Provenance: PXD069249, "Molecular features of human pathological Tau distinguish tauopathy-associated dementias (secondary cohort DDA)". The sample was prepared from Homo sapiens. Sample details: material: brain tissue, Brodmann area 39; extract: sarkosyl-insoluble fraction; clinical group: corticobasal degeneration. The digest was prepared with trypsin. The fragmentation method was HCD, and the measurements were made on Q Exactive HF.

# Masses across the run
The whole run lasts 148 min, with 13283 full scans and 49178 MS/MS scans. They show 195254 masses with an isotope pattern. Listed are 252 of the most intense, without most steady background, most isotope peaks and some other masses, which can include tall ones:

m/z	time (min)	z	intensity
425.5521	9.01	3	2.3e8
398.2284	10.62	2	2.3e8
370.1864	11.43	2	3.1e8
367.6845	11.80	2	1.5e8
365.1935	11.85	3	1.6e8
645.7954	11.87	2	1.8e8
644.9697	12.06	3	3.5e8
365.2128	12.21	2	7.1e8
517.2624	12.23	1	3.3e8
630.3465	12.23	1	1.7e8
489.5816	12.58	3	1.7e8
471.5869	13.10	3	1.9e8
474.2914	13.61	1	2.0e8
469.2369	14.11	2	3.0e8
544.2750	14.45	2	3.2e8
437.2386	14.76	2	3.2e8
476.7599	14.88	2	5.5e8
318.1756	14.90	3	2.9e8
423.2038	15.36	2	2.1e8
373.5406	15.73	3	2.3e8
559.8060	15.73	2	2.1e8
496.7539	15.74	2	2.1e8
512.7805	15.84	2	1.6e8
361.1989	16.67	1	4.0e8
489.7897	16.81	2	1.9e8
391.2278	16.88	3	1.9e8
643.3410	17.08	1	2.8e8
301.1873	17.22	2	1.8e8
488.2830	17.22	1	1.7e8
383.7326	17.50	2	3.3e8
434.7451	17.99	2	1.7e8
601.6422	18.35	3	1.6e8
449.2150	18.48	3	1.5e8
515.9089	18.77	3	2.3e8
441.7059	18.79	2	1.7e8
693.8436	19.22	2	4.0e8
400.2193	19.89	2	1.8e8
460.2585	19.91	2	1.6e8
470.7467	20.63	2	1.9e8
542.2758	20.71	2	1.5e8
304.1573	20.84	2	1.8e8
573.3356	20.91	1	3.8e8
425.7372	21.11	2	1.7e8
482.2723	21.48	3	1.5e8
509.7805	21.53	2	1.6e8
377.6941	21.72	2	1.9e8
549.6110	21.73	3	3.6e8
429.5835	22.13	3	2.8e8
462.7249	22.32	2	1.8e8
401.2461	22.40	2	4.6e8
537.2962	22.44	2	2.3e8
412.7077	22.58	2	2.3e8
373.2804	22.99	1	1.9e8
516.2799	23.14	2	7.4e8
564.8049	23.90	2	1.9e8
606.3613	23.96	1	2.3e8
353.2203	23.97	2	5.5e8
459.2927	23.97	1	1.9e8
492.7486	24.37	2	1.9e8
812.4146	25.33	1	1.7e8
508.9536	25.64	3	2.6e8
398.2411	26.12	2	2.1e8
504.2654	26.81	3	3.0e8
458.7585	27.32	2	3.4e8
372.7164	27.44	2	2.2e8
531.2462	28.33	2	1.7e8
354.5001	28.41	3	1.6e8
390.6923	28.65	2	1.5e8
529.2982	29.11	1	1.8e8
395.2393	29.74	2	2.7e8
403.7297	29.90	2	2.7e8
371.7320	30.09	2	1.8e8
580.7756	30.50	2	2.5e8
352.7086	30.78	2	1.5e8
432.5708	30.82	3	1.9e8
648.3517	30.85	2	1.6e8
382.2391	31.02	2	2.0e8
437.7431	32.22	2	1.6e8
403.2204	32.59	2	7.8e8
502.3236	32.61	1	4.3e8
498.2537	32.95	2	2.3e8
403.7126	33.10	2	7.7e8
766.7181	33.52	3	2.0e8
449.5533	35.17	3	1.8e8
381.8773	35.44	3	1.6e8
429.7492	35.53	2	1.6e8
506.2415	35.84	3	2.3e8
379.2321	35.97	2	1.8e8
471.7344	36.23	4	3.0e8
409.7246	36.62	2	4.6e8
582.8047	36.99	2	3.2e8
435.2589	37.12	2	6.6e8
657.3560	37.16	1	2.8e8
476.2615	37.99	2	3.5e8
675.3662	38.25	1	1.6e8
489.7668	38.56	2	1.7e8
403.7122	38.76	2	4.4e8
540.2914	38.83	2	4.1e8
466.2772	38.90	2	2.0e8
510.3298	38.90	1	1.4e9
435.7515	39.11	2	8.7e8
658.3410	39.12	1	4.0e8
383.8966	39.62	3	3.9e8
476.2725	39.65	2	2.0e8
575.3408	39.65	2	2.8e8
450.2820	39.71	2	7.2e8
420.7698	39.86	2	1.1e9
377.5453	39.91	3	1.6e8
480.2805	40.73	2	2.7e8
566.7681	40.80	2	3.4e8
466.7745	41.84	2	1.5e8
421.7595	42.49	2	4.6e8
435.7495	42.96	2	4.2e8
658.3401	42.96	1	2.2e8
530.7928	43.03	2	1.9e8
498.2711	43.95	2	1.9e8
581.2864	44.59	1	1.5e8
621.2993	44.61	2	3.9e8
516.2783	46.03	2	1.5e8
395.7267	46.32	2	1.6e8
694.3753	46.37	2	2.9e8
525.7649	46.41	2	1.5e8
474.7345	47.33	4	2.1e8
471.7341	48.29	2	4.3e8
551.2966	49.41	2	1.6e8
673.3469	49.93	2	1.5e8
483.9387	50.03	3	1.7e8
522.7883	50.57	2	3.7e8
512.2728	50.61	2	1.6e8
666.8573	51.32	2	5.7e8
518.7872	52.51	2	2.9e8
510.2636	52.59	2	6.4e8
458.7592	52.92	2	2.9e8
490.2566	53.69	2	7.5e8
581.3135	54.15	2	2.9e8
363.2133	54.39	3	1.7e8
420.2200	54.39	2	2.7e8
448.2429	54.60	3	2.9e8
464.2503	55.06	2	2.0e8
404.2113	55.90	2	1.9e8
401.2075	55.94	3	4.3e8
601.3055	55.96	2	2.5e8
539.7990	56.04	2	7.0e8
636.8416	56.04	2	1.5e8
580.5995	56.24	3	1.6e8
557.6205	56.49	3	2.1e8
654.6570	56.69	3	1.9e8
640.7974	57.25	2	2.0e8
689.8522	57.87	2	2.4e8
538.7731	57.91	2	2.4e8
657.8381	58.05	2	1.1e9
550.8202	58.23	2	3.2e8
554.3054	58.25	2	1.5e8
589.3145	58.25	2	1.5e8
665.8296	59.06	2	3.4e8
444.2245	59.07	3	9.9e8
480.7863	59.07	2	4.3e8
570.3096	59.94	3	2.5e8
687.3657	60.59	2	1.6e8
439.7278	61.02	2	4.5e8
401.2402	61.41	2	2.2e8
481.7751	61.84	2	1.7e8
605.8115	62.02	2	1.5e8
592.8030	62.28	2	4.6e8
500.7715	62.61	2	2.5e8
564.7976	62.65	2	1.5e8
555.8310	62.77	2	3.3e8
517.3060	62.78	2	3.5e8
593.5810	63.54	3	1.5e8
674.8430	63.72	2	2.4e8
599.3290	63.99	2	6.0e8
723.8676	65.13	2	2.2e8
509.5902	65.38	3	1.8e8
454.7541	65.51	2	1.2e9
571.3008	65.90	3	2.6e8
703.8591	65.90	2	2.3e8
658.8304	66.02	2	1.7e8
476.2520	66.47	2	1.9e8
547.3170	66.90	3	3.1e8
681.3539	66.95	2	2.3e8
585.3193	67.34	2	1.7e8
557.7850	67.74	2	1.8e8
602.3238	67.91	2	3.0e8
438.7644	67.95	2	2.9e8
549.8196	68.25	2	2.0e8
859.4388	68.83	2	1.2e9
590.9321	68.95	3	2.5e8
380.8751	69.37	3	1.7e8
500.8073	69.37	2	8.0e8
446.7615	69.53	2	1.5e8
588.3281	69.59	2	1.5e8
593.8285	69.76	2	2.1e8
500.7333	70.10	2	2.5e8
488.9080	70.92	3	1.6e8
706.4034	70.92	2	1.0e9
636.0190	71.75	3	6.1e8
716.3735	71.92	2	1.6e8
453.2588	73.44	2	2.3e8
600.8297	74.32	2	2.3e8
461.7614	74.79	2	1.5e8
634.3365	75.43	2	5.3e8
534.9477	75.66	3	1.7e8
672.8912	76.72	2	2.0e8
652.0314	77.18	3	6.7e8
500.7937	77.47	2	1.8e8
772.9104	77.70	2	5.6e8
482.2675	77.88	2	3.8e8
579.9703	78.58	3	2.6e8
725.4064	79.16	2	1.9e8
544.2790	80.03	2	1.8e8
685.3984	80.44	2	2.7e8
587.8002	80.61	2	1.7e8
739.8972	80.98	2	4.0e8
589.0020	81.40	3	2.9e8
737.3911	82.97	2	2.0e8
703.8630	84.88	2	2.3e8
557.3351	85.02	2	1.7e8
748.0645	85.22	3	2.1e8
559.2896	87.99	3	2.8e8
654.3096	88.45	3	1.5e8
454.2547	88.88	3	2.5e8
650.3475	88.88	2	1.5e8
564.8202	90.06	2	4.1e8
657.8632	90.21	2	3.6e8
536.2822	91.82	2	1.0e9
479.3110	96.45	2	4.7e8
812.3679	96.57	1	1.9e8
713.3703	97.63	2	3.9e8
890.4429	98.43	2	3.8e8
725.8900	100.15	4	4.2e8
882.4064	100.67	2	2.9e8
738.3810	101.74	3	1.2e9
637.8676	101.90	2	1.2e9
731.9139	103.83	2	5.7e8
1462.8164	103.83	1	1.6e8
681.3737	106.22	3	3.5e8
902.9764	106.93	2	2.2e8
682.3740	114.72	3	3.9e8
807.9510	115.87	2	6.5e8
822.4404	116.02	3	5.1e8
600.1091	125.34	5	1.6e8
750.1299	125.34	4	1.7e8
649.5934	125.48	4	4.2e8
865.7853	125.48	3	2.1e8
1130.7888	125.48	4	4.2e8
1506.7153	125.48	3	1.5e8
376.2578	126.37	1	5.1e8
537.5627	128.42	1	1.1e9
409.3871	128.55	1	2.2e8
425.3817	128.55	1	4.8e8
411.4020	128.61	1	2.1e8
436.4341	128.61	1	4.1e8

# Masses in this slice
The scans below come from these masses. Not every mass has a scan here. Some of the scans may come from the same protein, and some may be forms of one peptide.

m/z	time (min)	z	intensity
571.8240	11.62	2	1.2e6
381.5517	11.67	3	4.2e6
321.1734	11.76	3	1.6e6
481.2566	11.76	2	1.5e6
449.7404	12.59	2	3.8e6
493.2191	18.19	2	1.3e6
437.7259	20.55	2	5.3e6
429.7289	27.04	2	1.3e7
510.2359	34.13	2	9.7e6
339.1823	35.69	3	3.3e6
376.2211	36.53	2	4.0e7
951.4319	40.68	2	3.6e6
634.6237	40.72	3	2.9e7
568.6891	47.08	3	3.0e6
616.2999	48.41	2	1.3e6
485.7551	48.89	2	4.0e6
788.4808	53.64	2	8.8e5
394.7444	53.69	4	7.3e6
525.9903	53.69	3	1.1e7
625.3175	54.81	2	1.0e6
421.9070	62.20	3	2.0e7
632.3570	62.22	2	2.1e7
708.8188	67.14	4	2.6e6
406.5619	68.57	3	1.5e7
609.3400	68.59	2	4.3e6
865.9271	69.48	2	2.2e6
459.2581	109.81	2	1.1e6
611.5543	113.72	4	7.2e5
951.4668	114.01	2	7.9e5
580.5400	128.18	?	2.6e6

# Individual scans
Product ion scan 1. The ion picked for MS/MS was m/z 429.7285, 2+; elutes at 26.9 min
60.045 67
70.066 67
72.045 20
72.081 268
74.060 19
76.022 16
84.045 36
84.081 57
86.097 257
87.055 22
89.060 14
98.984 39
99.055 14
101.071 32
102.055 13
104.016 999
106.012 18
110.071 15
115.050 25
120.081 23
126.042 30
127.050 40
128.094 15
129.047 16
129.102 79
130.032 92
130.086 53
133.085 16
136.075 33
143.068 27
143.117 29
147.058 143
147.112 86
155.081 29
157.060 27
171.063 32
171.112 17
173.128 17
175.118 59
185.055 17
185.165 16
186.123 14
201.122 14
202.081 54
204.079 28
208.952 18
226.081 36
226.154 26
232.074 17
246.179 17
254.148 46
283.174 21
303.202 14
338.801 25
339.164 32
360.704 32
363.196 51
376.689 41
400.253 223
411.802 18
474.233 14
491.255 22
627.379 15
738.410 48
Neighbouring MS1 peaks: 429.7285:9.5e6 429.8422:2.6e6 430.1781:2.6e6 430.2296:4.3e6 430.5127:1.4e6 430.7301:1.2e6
What it could be:
1) C(pam)GGGLPGVK, 99%
Peak annotations: 72.08 imm. V, 86.10 imm. L/I, 400.25 y4, 147.06 a1, 147.11 y1, 129.10 y1-H2O, 70.07 imm. P, 84.08 imm. K-NH3, 130.09 y1-NH3, 254.15 internal PGV, 204.08 a2, 246.18 y2, 232.07 b2, 627.38 y7, 303.20 y3

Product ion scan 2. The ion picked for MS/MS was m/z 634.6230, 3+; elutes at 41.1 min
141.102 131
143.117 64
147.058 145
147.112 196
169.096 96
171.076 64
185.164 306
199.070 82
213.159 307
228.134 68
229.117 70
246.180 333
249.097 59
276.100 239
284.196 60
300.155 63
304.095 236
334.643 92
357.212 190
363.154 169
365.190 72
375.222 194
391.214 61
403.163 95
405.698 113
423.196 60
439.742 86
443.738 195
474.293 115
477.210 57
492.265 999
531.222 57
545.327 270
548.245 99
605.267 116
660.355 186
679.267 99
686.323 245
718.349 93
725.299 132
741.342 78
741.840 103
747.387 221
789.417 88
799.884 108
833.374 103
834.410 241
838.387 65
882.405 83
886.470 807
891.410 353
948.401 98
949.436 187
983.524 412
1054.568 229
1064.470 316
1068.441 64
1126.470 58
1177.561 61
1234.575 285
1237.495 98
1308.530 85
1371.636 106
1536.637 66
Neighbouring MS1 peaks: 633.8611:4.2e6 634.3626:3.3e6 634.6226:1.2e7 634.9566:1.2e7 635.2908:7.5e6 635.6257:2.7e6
What it could be:
1) C(pam)EVQHGIDDSSDAVEVK, 99%
Peak annotations: 246.18 y2, 1064.47 y10, 1234.58 y12, 545.33 y5, 686.32 y13++, 834.41 y8, 276.10 a2, 304.10 b2, 747.39 y7, 147.11 y1, 375.22 y3, 357.21 y3-H2O, 949.44 y9, 660.36 y6, 363.15 b6++, 147.06 a1, 725.30 b6, 474.29 y4, 799.88 y15++, 1371.64 y13, 741.84 y14-NH3++, 679.27 b12++, 403.16 b3, 334.64 b5++, 741.34 y14-H2O++, 365.19 y7-H2O++, 229.12 internal EV, 228.13 internal VQ, 838.39 b7, 1068.44 b9, 300.16 internal AVE, 1177.56 y11, 423.20 internal HGID, 477.21 b8++, 531.22 b4

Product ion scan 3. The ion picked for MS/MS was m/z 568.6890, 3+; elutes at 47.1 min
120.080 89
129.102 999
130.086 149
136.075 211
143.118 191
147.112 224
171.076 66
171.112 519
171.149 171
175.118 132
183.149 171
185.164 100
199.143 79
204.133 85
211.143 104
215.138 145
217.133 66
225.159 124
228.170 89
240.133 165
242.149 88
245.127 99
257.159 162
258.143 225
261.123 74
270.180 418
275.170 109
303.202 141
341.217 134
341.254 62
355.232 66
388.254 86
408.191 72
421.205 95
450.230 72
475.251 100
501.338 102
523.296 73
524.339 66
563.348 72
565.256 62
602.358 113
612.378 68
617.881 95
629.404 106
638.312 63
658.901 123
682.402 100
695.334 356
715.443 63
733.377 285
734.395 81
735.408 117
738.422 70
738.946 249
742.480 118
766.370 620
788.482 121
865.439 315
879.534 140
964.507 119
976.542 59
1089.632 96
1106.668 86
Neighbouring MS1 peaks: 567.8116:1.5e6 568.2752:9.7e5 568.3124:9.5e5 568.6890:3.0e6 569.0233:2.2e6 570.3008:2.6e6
What it could be:
1) KVIEKVQHIQLLQK, 99%
Peak annotations: 129.10 y1-H2O, 738.95 y12++, 258.14 y2-NH3, 147.11 y1, 257.16 y2-H2O, 130.09 y1-NH3, 879.53 y7, 658.90 b11++, 788.48 y13++, 742.48 y6, 602.36 b10++, 275.17 y2, 629.40 y5, 211.14 b2-NH3, 501.34 y4, 682.40 y11++, 1089.63 y9-NH3, 617.88 y10++, 228.17 b2, 388.25 y3, 1106.67 y9, 612.38 y5-NH3, 355.23 internal IQL, 715.44 b12++, 341.25 b3

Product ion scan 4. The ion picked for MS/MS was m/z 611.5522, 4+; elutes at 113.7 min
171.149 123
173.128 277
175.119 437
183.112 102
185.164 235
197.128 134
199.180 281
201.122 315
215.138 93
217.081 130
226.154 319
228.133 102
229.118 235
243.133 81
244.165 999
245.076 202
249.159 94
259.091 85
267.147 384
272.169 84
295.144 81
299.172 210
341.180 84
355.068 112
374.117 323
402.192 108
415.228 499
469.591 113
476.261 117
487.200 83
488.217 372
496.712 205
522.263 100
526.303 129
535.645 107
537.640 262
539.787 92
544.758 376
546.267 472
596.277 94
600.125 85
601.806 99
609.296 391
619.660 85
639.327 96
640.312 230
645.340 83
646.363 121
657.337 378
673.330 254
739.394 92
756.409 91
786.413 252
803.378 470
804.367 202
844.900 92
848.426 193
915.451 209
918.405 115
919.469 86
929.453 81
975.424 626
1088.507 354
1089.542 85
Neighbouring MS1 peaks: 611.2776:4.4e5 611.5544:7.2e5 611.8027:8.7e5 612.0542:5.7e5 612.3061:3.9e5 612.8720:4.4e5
What it could be:
1) QVLGQMVIDEELLGDGHSYSPR, 99%
Peak annotations: 975.42 y9, 803.38 y7, 175.12 y1, 609.30 y5, 657.34 b6, 544.76 y10++, 488.22 y9++, 1088.51 y10, 374.12 internal DEE, 640.31 b6-NH3, 299.17 internal LGQ, 526.30 b5, 918.41 y8, 402.19 y7++, 228.13 b2, 522.26 y4, 639.33 b6-H2O, 756.41 b7, 272.17 y2, 487.20 internal IDEE

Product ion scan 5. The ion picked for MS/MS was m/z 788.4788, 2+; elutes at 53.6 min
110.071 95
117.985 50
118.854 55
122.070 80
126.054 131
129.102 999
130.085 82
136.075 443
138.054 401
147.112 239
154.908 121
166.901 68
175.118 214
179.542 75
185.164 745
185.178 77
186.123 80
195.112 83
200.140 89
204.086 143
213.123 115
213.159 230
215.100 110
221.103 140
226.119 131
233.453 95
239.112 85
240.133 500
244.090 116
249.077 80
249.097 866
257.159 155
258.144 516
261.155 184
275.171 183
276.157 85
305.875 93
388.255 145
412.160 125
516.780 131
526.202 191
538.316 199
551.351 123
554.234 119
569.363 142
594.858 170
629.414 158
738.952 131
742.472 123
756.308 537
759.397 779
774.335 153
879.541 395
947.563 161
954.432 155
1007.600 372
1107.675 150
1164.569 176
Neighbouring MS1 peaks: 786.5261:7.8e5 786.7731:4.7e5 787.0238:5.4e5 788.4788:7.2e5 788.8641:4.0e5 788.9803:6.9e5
Relative to scan 3, this peptide measures about 128.10 Da lighter. The peaks in common include that scan's y1, y2, y3, y6, y7 and y12++. Moved by the same mass, divided by the ion's charge: that scan's b3 to 213.16 (b2 here), b10++ to 538.32 (b9++ here), b11++ to 594.86 (b10++ here).
What it could be:
1) VIEKVQHIQLLQK, 90%
Peak annotations: 129.10 y1-H2O, 185.16 a2, 258.14 y2-NH3, 879.54 y7, 1007.60 y8, 147.11 y1, 213.16 b2, 538.32 b9++, 275.17 y2, 594.86 b10++, 947.56 b8, 257.16 y2-H2O, 388.26 y3, 569.36 b5, 738.95 y12++, 742.47 y6, 551.35 b5-H2O, 110.07 imm. H, 130.09 y1-NH3

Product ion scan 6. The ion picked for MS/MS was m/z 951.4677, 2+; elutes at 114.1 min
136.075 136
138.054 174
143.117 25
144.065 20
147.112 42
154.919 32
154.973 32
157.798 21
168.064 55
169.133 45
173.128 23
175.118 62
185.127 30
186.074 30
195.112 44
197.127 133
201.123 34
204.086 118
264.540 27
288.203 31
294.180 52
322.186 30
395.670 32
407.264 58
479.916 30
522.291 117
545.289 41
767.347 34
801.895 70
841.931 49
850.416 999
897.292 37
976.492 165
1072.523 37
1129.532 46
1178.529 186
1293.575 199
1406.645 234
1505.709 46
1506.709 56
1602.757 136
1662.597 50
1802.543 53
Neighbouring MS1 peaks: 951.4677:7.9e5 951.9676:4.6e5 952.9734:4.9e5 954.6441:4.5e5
What it could be:
1) TTPPVLDSDGSFFLYSR, 99%
Peak annotations: 850.42 y15++, 1406.65 y12, 1293.58 y11, 1178.53 y10, 976.49 y8, 136.08 imm. Y, 1602.76 y14, 197.13 internal PV, 522.29 internal PPVLD, 801.90 y14++, 175.12 y1, 407.26 internal PPVL, 1506.71 y13 13C, 294.18 internal PPV, 1505.71 y13, 169.13 internal PV-CO, 195.11 internal PP

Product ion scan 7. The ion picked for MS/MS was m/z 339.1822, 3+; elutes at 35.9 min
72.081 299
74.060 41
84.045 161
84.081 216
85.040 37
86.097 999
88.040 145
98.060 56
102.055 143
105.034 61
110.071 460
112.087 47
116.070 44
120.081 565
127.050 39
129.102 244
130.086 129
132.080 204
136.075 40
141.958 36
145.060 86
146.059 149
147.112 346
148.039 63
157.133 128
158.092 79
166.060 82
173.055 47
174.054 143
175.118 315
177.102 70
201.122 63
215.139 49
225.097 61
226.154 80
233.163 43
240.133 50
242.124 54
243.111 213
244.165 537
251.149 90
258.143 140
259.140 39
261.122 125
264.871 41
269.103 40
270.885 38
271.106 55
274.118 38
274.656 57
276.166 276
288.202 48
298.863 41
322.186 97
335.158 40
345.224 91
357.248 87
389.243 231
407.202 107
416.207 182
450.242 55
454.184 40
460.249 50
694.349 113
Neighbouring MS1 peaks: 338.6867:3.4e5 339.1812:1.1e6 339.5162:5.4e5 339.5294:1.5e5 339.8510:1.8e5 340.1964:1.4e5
What it could be:
1) AIHSW(diox)LTR, 90%
Peak annotations: 86.10 imm. L/I, 110.07 imm. H, 175.12 y1, 276.17 y2, 416.21 y6++, 157.13 a2, 694.35 y5, 407.20 y6-H2O++, 322.19 b3, 158.09 y1-NH3, 112.09 imm. R-NH3, 74.06 imm. T, 259.14 y2-NH3

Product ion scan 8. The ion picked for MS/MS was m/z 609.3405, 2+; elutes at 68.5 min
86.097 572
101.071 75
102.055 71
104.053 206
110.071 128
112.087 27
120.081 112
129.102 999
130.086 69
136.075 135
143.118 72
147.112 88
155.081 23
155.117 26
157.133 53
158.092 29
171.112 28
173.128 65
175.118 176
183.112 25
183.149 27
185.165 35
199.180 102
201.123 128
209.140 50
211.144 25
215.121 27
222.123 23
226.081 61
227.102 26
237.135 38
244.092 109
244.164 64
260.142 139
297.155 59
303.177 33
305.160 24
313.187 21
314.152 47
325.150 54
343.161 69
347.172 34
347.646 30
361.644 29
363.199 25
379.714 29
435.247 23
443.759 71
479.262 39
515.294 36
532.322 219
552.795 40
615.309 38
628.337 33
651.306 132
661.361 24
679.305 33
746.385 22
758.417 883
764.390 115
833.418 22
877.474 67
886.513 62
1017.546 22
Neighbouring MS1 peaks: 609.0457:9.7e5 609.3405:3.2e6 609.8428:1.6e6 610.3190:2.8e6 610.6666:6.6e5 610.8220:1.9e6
What it could be:
1) LSMKPEPLFR, 99%
Peak annotations: 758.42 y6, 86.10 imm. L/I, 532.32 y4, 104.05 imm. M, 175.12 y1, 260.14 internal MK, 201.12 b2, 120.08 imm. F, 102.06 imm. E, 443.76 y7++, 173.13 a2, 886.51 y7, 314.15 b3-H2O, 552.80 y9++, 515.29 y4-NH3, 347.17 internal SMK, 379.71 y6++, 158.09 y1-NH3, 112.09 imm. R-NH3, 183.15 internal PL-CO, 227.10 internal PE, 183.11 b2-H2O, 211.14 internal PL, 661.36 y5, 305.16 y2-NH3, 435.25 y7-NH3++, 1017.55 y8
Likely co-fragmented peptide: ENVLIGDGAGFK/2 at m/z 610.32, with 147.11 y1, 244.09 b2, 343.16 b3, 479.26 y5, 651.31 y7, 764.39 y8, 877.47 y9

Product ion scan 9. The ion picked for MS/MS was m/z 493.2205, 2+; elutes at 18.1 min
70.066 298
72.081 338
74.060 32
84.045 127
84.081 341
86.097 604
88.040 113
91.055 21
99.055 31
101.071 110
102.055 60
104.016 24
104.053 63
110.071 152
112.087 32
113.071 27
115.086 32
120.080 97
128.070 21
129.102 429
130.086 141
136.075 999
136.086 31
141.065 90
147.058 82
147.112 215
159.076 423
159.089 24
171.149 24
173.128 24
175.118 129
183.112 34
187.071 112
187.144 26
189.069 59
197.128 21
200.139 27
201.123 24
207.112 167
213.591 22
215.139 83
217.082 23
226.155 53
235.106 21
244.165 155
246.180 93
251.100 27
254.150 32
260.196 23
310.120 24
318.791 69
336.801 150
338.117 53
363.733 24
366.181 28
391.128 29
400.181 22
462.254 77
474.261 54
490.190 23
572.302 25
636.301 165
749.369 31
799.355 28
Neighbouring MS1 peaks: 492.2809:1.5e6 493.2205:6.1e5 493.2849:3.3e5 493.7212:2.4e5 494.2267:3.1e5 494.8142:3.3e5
What it could be:
1) DAYC(pam)SEVK, 98%
Peak annotations: 136.08 imm. Y, 129.10 y1-H2O, 159.08 a2, 84.08 imm. K-NH3, 72.08 imm. V, 147.11 y1, 636.30 y5, 130.09 y1-NH3, 84.05 imm. E-H2O, 88.04 a1, 187.07 b2, 246.18 y2, 462.25 y4, 102.06 imm. E, 391.13 internal C(pam)SE, 799.36 y6, 400.18 y6++

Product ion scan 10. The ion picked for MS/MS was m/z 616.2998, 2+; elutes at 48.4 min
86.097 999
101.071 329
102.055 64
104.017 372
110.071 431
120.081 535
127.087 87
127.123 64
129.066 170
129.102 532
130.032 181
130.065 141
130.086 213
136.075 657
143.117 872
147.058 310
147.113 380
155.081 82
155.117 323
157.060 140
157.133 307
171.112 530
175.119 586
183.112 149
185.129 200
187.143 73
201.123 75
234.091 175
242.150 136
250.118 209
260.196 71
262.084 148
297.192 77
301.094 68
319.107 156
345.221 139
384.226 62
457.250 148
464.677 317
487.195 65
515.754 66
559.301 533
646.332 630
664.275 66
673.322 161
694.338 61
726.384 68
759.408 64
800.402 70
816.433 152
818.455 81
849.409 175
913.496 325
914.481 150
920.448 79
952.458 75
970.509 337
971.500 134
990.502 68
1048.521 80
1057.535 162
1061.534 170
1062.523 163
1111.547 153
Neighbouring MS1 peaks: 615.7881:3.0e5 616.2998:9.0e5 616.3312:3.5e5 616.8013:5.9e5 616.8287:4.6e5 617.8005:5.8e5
What it could be:
1) C(pam)SGPGLSPGMVR, 99%
Peak annotations: 86.10 imm. L/I, 646.33 y6, 175.12 y1, 559.30 y5, 970.51 y10, 913.50 y9, 147.06 a1, 234.09 a2, 1057.54 y11, 319.11 b3, 816.43 y8, 262.08 b2, 457.25 y9++, 301.09 b3-H2O, 759.41 y7

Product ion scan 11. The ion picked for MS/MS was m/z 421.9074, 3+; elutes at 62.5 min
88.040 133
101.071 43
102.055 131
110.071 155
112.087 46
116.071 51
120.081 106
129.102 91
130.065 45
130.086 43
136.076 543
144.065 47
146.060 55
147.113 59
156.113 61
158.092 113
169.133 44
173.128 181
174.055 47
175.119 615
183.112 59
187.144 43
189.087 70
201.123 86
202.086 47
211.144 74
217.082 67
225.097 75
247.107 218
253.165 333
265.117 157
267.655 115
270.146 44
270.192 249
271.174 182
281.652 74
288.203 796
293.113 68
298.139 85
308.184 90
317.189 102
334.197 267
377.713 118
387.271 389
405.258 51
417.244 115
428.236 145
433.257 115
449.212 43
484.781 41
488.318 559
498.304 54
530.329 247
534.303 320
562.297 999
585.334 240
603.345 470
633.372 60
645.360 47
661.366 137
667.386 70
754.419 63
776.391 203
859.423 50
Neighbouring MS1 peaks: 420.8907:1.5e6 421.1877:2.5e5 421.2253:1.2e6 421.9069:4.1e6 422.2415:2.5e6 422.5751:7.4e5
What it could be:
1) LRYEVDTVLR, 99%
Peak annotations: 562.30 b4, 288.20 y2, 175.12 y1, 488.32 y4, 136.08 imm. Y, 603.35 y5, 387.27 y3, 253.17 b2-NH3, 534.30 a4, 270.19 b2, 585.33 y5-H2O, 776.39 b6, 271.17 y2-NH3, 173.13 internal TV-CO, 661.37 b5, 88.04 imm. D, 102.06 imm. E, 433.26 b3, 158.09 y1-NH3, 201.12 internal TV, 281.65 b4++, 189.09 internal DT-CO, 217.08 internal DT, 633.37 a5, 183.11 internal TV-H2O, 405.26 a3, 859.42 b7-H2O, 112.09 imm. R-NH3, 449.21 internal RYE
Likely co-fragmented peptide: EYLTSHLEIR/3 at m/z 420.89, with 293.11 b2, 417.24 y3, 530.33 y4, 667.39 y5, 754.42 y6

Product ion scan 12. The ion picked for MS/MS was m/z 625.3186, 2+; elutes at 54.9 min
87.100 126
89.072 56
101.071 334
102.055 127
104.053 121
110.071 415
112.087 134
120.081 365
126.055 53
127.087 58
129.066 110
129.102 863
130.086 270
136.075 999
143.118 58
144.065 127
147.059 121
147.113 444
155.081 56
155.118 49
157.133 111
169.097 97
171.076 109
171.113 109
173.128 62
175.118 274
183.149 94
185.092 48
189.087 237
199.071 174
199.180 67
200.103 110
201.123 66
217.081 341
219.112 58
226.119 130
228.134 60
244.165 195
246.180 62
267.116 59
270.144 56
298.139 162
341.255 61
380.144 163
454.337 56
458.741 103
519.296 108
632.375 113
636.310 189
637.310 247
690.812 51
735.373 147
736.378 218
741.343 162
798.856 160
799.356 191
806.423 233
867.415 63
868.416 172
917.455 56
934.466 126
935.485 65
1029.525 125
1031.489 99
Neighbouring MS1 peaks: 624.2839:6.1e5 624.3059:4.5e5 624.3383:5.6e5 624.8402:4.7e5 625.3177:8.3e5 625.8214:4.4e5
What it could be:
1) DTVQC(pam)LC(pam)VVK, 99%
Peak annotations: 129.10 y1-H2O, 147.11 y1, 217.08 b2, 101.07 imm. Q, 130.09 y1-NH3, 189.09 a2, 806.42 y6, 199.07 b2-H2O, 298.14 b3-H2O, 632.38 y5, 519.30 y4, 246.18 y2, 917.46 y7-NH3

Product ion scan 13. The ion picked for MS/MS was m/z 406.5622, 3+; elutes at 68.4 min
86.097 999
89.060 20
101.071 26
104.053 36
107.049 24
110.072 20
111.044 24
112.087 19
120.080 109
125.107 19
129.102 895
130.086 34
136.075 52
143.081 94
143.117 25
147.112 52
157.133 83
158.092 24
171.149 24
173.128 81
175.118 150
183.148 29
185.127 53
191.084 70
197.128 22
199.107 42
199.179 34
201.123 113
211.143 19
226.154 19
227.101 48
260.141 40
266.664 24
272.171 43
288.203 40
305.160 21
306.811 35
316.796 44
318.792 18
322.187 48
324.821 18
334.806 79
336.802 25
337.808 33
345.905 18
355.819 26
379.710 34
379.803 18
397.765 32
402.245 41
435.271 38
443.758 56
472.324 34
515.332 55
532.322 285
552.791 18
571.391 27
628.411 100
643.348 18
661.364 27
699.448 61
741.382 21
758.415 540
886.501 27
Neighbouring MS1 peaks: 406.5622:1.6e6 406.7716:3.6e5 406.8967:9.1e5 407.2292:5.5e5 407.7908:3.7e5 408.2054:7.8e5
Same neutral mass as scan 8, in a different charge state and at about the same time. The peaks in common include that scan's b2, y1, y4, y5, y6, y6++, y7++ and y9++.
What it could be:
1) LSMKPEPLFR, 99%
Peak annotations: 86.10 imm. L/I, 758.42 y6, 532.32 y4, 175.12 y1, 201.12 b2, 120.08 imm. F, 173.13 a2, 443.76 y7++, 227.10 internal PE, 322.19 y2, 199.11 internal PE-CO, 260.14 internal MK, 435.27 y3, 104.05 imm. M, 379.71 y6++, 183.15 internal PL-CO, 661.36 y5, 158.09 y1-NH3, 266.66 y4++, 305.16 y2-NH3, 226.15 internal KP, 211.14 internal PL, 112.09 imm. R-NH3, 643.35 y5-H2O, 552.79 y9++

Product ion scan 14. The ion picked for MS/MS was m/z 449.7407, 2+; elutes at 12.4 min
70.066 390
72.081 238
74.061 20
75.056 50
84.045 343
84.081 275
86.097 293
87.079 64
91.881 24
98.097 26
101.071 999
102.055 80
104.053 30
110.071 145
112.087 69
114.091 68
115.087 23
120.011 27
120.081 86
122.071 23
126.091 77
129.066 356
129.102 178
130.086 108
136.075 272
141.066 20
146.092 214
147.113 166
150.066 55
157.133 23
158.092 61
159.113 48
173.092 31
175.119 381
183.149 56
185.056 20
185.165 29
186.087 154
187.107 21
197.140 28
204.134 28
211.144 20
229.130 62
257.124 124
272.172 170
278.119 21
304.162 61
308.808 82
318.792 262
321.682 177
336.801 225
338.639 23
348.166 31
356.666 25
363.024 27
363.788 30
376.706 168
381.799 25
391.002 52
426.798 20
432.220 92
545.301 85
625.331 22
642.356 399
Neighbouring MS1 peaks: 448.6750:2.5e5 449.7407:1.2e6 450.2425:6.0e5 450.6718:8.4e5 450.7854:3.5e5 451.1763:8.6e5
What it could be:
1) AGQPLQER, 99%
Peak annotations: 101.07 a2, 642.36 y5, 70.07 imm. P, 175.12 y1, 129.07 b2, 84.05 imm. E-H2O, 86.10 imm. L/I, 321.68 y5++, 376.71 y6-H2O++, 186.09 internal GQ, 257.12 b3, 432.22 y3, 545.30 y4, 102.06 imm. E, 112.09 imm. R-NH3, 229.13 a3, 158.09 y1-NH3, 304.16 y2, 183.15 internal PL-CO, 625.33 y5-NH3, 211.14 internal PL

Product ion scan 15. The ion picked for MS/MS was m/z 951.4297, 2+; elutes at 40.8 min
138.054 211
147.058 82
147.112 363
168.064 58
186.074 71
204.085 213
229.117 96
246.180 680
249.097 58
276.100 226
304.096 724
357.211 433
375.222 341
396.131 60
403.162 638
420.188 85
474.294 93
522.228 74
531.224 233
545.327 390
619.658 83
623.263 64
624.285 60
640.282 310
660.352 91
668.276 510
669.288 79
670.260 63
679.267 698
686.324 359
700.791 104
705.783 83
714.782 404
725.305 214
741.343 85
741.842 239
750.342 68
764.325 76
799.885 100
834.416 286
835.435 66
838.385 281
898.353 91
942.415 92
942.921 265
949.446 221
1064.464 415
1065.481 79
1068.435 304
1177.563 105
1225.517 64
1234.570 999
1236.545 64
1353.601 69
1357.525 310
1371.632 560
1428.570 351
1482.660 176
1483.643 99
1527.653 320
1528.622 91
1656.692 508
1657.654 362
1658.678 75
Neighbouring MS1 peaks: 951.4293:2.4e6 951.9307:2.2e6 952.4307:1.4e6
Same neutral mass as scan 2, at another charge and at about the same time. The peaks in common include scan 2's y8, y9, y10, y11, y12, y13, y13++ and y15++.
What it could be:
1) C(pam)EVQHGIDDSSDAVEVK, 99%
Peak annotations: 1234.57 y12, 304.10 b2, 679.27 b12++, 246.18 y2, 403.16 b3, 1371.63 y13, 668.28 b5, 1656.69 b15, 357.21 y3-H2O, 1064.46 y10, 714.78 b13++, 545.33 y5, 147.11 y1, 686.32 y13++, 1428.57 b13, 375.22 y3, 1527.65 b14, 640.28 a5, 1357.53 b12, 1068.44 b9, 834.42 y8, 838.39 b7, 942.92 p-NH3++, 741.84 y14-NH3++, 531.22 b4, 276.10 a2, 949.45 y9, 725.31 b6, 1482.66 y14-NH3, 1177.56 y11, 799.89 y15++, 229.12 internal EV, 474.29 y4, 942.42 p-H2O++, 660.35 y6, 741.34 y14-H2O++, 705.78 b13-H2O++, 147.06 a1, 764.33 b14++, 750.34 y14++, 670.26 b12-H2O++

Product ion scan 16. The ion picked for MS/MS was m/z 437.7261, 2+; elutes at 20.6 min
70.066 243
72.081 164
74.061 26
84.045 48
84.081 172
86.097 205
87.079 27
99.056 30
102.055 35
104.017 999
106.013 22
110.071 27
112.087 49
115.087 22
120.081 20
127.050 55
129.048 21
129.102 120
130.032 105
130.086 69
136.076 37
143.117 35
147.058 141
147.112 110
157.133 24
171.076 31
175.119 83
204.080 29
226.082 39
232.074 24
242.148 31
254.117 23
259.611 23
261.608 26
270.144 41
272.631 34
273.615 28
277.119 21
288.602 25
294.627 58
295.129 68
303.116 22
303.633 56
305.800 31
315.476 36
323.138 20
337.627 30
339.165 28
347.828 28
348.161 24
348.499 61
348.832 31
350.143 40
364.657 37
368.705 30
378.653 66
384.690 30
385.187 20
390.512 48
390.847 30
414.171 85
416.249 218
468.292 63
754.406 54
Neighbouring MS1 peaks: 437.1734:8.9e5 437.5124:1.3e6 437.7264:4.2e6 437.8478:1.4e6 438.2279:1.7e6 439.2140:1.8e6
What it could be:
1) C(pam)GGGLP(ox)GVK, 30%
Peak annotations: 70.07 imm. P, 416.25 y4, 86.10 imm. L/I, 84.08 imm. K-NH3, 72.08 imm. V, 147.06 a1, 129.10 y1-H2O, 147.11 y1, 130.09 y1-NH3, 270.14 internal P(ox)GV, 204.08 a2, 232.07 b2

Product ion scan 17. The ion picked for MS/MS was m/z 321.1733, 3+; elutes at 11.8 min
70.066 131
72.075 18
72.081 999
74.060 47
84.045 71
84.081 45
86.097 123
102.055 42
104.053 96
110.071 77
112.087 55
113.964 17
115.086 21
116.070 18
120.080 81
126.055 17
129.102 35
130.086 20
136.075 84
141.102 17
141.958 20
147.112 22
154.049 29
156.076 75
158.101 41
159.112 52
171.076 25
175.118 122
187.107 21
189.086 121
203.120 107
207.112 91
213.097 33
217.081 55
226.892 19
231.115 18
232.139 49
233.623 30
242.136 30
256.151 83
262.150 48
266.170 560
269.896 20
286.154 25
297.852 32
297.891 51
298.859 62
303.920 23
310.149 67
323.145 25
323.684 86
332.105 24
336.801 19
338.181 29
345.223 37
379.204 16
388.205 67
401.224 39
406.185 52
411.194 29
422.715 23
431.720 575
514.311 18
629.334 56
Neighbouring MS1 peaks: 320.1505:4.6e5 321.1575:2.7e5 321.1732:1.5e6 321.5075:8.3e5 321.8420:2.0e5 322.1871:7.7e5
What it could be:
1) VSEDLRSR, 99%
Peak annotations: 72.08 imm. V, 431.72 y7++, 266.17 y4++, 86.10 imm. L/I, 175.12 y1, 189.09 internal SE-CO, 323.68 y5++, 84.05 imm. E-H2O, 388.21 y6++, 629.33 y5-NH3, 217.08 internal SE, 112.09 imm. R-NH3, 159.11 a2, 262.15 y2, 102.06 imm. E, 401.22 y3-NH3, 332.11 internal SED, 422.72 y7-H2O++, 187.11 b2, 514.31 y4-NH3

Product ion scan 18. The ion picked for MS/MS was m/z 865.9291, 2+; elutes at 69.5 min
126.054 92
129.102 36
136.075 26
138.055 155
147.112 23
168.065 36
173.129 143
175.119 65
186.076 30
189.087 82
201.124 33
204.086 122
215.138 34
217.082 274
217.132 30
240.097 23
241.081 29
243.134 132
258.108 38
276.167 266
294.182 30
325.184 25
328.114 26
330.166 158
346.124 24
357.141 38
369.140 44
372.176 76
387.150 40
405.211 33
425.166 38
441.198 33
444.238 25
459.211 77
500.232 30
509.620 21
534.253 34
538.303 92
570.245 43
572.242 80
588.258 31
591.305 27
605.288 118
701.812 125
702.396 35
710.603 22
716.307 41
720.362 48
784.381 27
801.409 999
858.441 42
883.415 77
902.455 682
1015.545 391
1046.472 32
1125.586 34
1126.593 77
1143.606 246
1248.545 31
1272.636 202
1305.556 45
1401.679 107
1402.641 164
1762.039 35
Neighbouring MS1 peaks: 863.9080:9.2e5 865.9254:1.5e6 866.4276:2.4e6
What it could be:
1) SELEEQLTPVAEETR, 99%
Peak annotations: 801.41 y7, 902.46 y8, 1015.55 y9, 217.08 b2, 276.17 y2, 1143.61 y10, 1272.64 y11, 330.17 b3, 243.13 internal EL, 605.29 y5, 1401.68 y12, 189.09 a2, 1126.59 y10-NH3, 459.21 b4, 372.18 internal ELE, 175.12 y1, 369.14 internal EEQ-H2O, 570.25 b5-H2O, 716.31 b6, 387.15 internal EEQ, 258.11 internal EQ, 1125.59 y10-H2O, 215.14 internal LT, 534.25 y4, 405.21 y3, 441.20 b4-H2O, 588.26 b5, 500.23 internal LEEQ, 784.38 y7-NH3, 240.10 internal EQ-H2O

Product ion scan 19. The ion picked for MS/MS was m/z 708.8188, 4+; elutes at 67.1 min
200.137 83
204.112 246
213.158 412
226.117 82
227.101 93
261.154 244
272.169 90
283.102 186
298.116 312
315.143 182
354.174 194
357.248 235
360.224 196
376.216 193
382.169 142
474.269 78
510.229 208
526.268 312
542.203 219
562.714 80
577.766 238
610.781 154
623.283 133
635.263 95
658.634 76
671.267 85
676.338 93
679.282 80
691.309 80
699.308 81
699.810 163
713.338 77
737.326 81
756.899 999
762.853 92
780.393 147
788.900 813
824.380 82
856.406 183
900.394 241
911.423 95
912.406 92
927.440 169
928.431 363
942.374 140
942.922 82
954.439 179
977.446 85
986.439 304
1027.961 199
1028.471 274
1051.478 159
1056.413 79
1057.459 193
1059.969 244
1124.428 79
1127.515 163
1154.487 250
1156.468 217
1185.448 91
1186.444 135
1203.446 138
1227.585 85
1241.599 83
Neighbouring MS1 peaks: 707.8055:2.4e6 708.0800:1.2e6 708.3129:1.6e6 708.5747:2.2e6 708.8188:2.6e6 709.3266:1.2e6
What it could be:
1) WQEGNVFSC(pam)SVM(ox)HEALHNHYTQK, 90%
Peak annotations: 298.12 b2-NH3, 986.44 y16++, 1059.97 y17++, 376.22 y3, 315.14 b2, 954.44 y16-CH4SO++, 927.44 y7, 676.34 y5, 762.85 y12++, 942.92 y15++, 226.12 y5+++

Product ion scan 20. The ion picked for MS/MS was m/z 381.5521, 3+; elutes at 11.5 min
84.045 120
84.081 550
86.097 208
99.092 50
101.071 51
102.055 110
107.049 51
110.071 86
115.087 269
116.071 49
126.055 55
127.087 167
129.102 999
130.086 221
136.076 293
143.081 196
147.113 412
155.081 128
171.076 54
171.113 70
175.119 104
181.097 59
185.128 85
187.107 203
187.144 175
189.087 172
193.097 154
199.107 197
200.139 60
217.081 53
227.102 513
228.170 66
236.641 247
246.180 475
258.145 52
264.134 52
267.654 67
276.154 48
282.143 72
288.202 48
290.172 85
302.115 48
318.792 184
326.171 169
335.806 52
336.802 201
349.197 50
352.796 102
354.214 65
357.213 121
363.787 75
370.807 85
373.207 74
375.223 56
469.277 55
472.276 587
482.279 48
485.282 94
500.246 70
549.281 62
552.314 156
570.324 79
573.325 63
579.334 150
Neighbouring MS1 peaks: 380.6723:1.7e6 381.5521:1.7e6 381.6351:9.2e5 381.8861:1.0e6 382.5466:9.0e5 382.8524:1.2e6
What it could be:
1) AAKPTTTPEVK, 99%
Peak annotations: 129.10 y1-H2O, 472.28 y4, 84.08 imm. K-NH3, 246.18 y2, 147.11 y1, 115.09 a2, 236.64 y4++, 130.09 y1-NH3, 143.08 b2, 326.17 internal PEV, 127.09 b3-H2O++, 552.31 b6-H2O, 357.21 y3-H2O, 84.05 imm. E-H2O, 102.06 imm. E, 570.32 b6, 228.17 y2-H2O, 573.33 y5, 375.22 y3, 469.28 b5

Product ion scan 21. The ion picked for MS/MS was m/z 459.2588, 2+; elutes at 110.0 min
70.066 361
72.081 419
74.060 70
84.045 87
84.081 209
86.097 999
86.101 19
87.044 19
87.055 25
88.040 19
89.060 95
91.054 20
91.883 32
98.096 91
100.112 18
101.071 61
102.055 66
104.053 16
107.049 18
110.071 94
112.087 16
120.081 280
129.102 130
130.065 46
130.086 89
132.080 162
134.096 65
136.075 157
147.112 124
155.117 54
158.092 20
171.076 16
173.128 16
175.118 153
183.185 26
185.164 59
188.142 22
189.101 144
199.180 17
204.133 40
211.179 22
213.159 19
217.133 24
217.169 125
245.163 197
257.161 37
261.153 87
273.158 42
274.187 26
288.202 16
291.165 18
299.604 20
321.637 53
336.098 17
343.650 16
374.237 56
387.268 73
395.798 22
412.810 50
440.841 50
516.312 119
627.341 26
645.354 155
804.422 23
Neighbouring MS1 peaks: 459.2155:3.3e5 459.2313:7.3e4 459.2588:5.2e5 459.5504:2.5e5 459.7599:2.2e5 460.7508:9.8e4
What it could be:
1) KGDTAALGGK, 80%
Peak annotations: 86.10 imm. L/I, 84.08 imm. K-NH3, 129.10 y1-H2O, 147.11 y1, 516.31 y6, 130.09 y1-NH3, 261.15 y3, 74.06 imm. T, 374.24 y4, 204.13 y2, 88.04 imm. D

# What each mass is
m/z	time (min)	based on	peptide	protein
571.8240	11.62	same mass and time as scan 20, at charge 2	AAKPTTTPEVK	MAP1B
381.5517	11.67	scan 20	AAKPTTTPEVK	MAP1B
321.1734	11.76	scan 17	VSEDLRSR	FGA
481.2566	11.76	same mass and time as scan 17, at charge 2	VSEDLRSR	FGA
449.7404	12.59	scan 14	AGQPLQER	APOE
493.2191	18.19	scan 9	DAYC(pam)SEVK	MAP1B
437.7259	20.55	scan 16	C(pam)GGGLP(ox)GVK (only a guess)	BCAN, if the peptide is right
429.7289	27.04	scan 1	C(pam)GGGLPGVK	BCAN
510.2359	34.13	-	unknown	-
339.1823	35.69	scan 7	AIHSW(diox)LTR	PSMB4
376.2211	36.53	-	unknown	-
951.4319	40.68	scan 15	C(pam)EVQHGIDDSSDAVEVK	BCAN
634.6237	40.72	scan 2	C(pam)EVQHGIDDSSDAVEVK	BCAN
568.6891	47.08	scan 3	KVIEKVQHIQLLQK	FGA
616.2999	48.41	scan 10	C(pam)SGPGLSPGMVR	FLNA
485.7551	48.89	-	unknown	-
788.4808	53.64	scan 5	VIEKVQHIQLLQK	FGA
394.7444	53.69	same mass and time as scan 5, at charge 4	VIEKVQHIQLLQK	FGA
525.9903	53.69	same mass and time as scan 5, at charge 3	VIEKVQHIQLLQK	FGA
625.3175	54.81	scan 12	DTVQC(pam)LC(pam)VVK	MAG
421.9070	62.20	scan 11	LRYEVDTVLR	BCAN
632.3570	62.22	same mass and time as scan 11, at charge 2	LRYEVDTVLR	BCAN
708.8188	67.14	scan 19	WQEGNVFSC(pam)SVM(ox)HEALHNHYTQK	IGHG4
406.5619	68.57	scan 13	LSMKPEPLFR	MAP1B
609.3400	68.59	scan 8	LSMKPEPLFR	MAP1B
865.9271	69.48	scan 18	SELEEQLTPVAEETR	APOE
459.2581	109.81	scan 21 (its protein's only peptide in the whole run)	KGDTAALGGK (uncertain)	CNPY3, if the peptide is right (rests on one peptide)
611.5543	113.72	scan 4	QVLGQMVIDEELLGDGHSYSPR	PSMB4
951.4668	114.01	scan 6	TTPPVLDSDGSFFLYSR	IGHG4
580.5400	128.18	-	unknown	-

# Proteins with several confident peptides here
- Scans 1, 2, 11 and 15: 3 peptides of Brevican core protein (BCAN, Q96GW7). These scans cover residues 137-153, 322-330 and 832-841 of its 911 residues. Scan 16 may belong here too.
- Scans 3, 5 and 17: 3 peptides of Fibrinogen alpha chain (FGA, P02671). These scans cover residues 130-137 and 144-157 of its 866 residues.
- Scans 4 and 7: 2 peptides of Proteasome subunit beta type-4 (PSMB4, P28070). These scans cover residues 110-139 of its 264 residues.
- Scans 6 and 19: 2 peptides of Immunoglobulin heavy constant gamma 4 (IGHG4, P01861). These scans cover residues 273-289 and 297-319 of its 396 residues.
- Scans 8, 9, 13 and 20: 3 peptides of Microtubule-associated protein 1B (MAP1B, P46821). These scans cover residues 391-400, 1225-1232 and 2299-2309 of its 2468 residues.
- Scans 14 and 18: 2 peptides of Apolipoprotein E (APOE, P02649). These scans cover residues 94-108 and 217-224 of its 317 residues.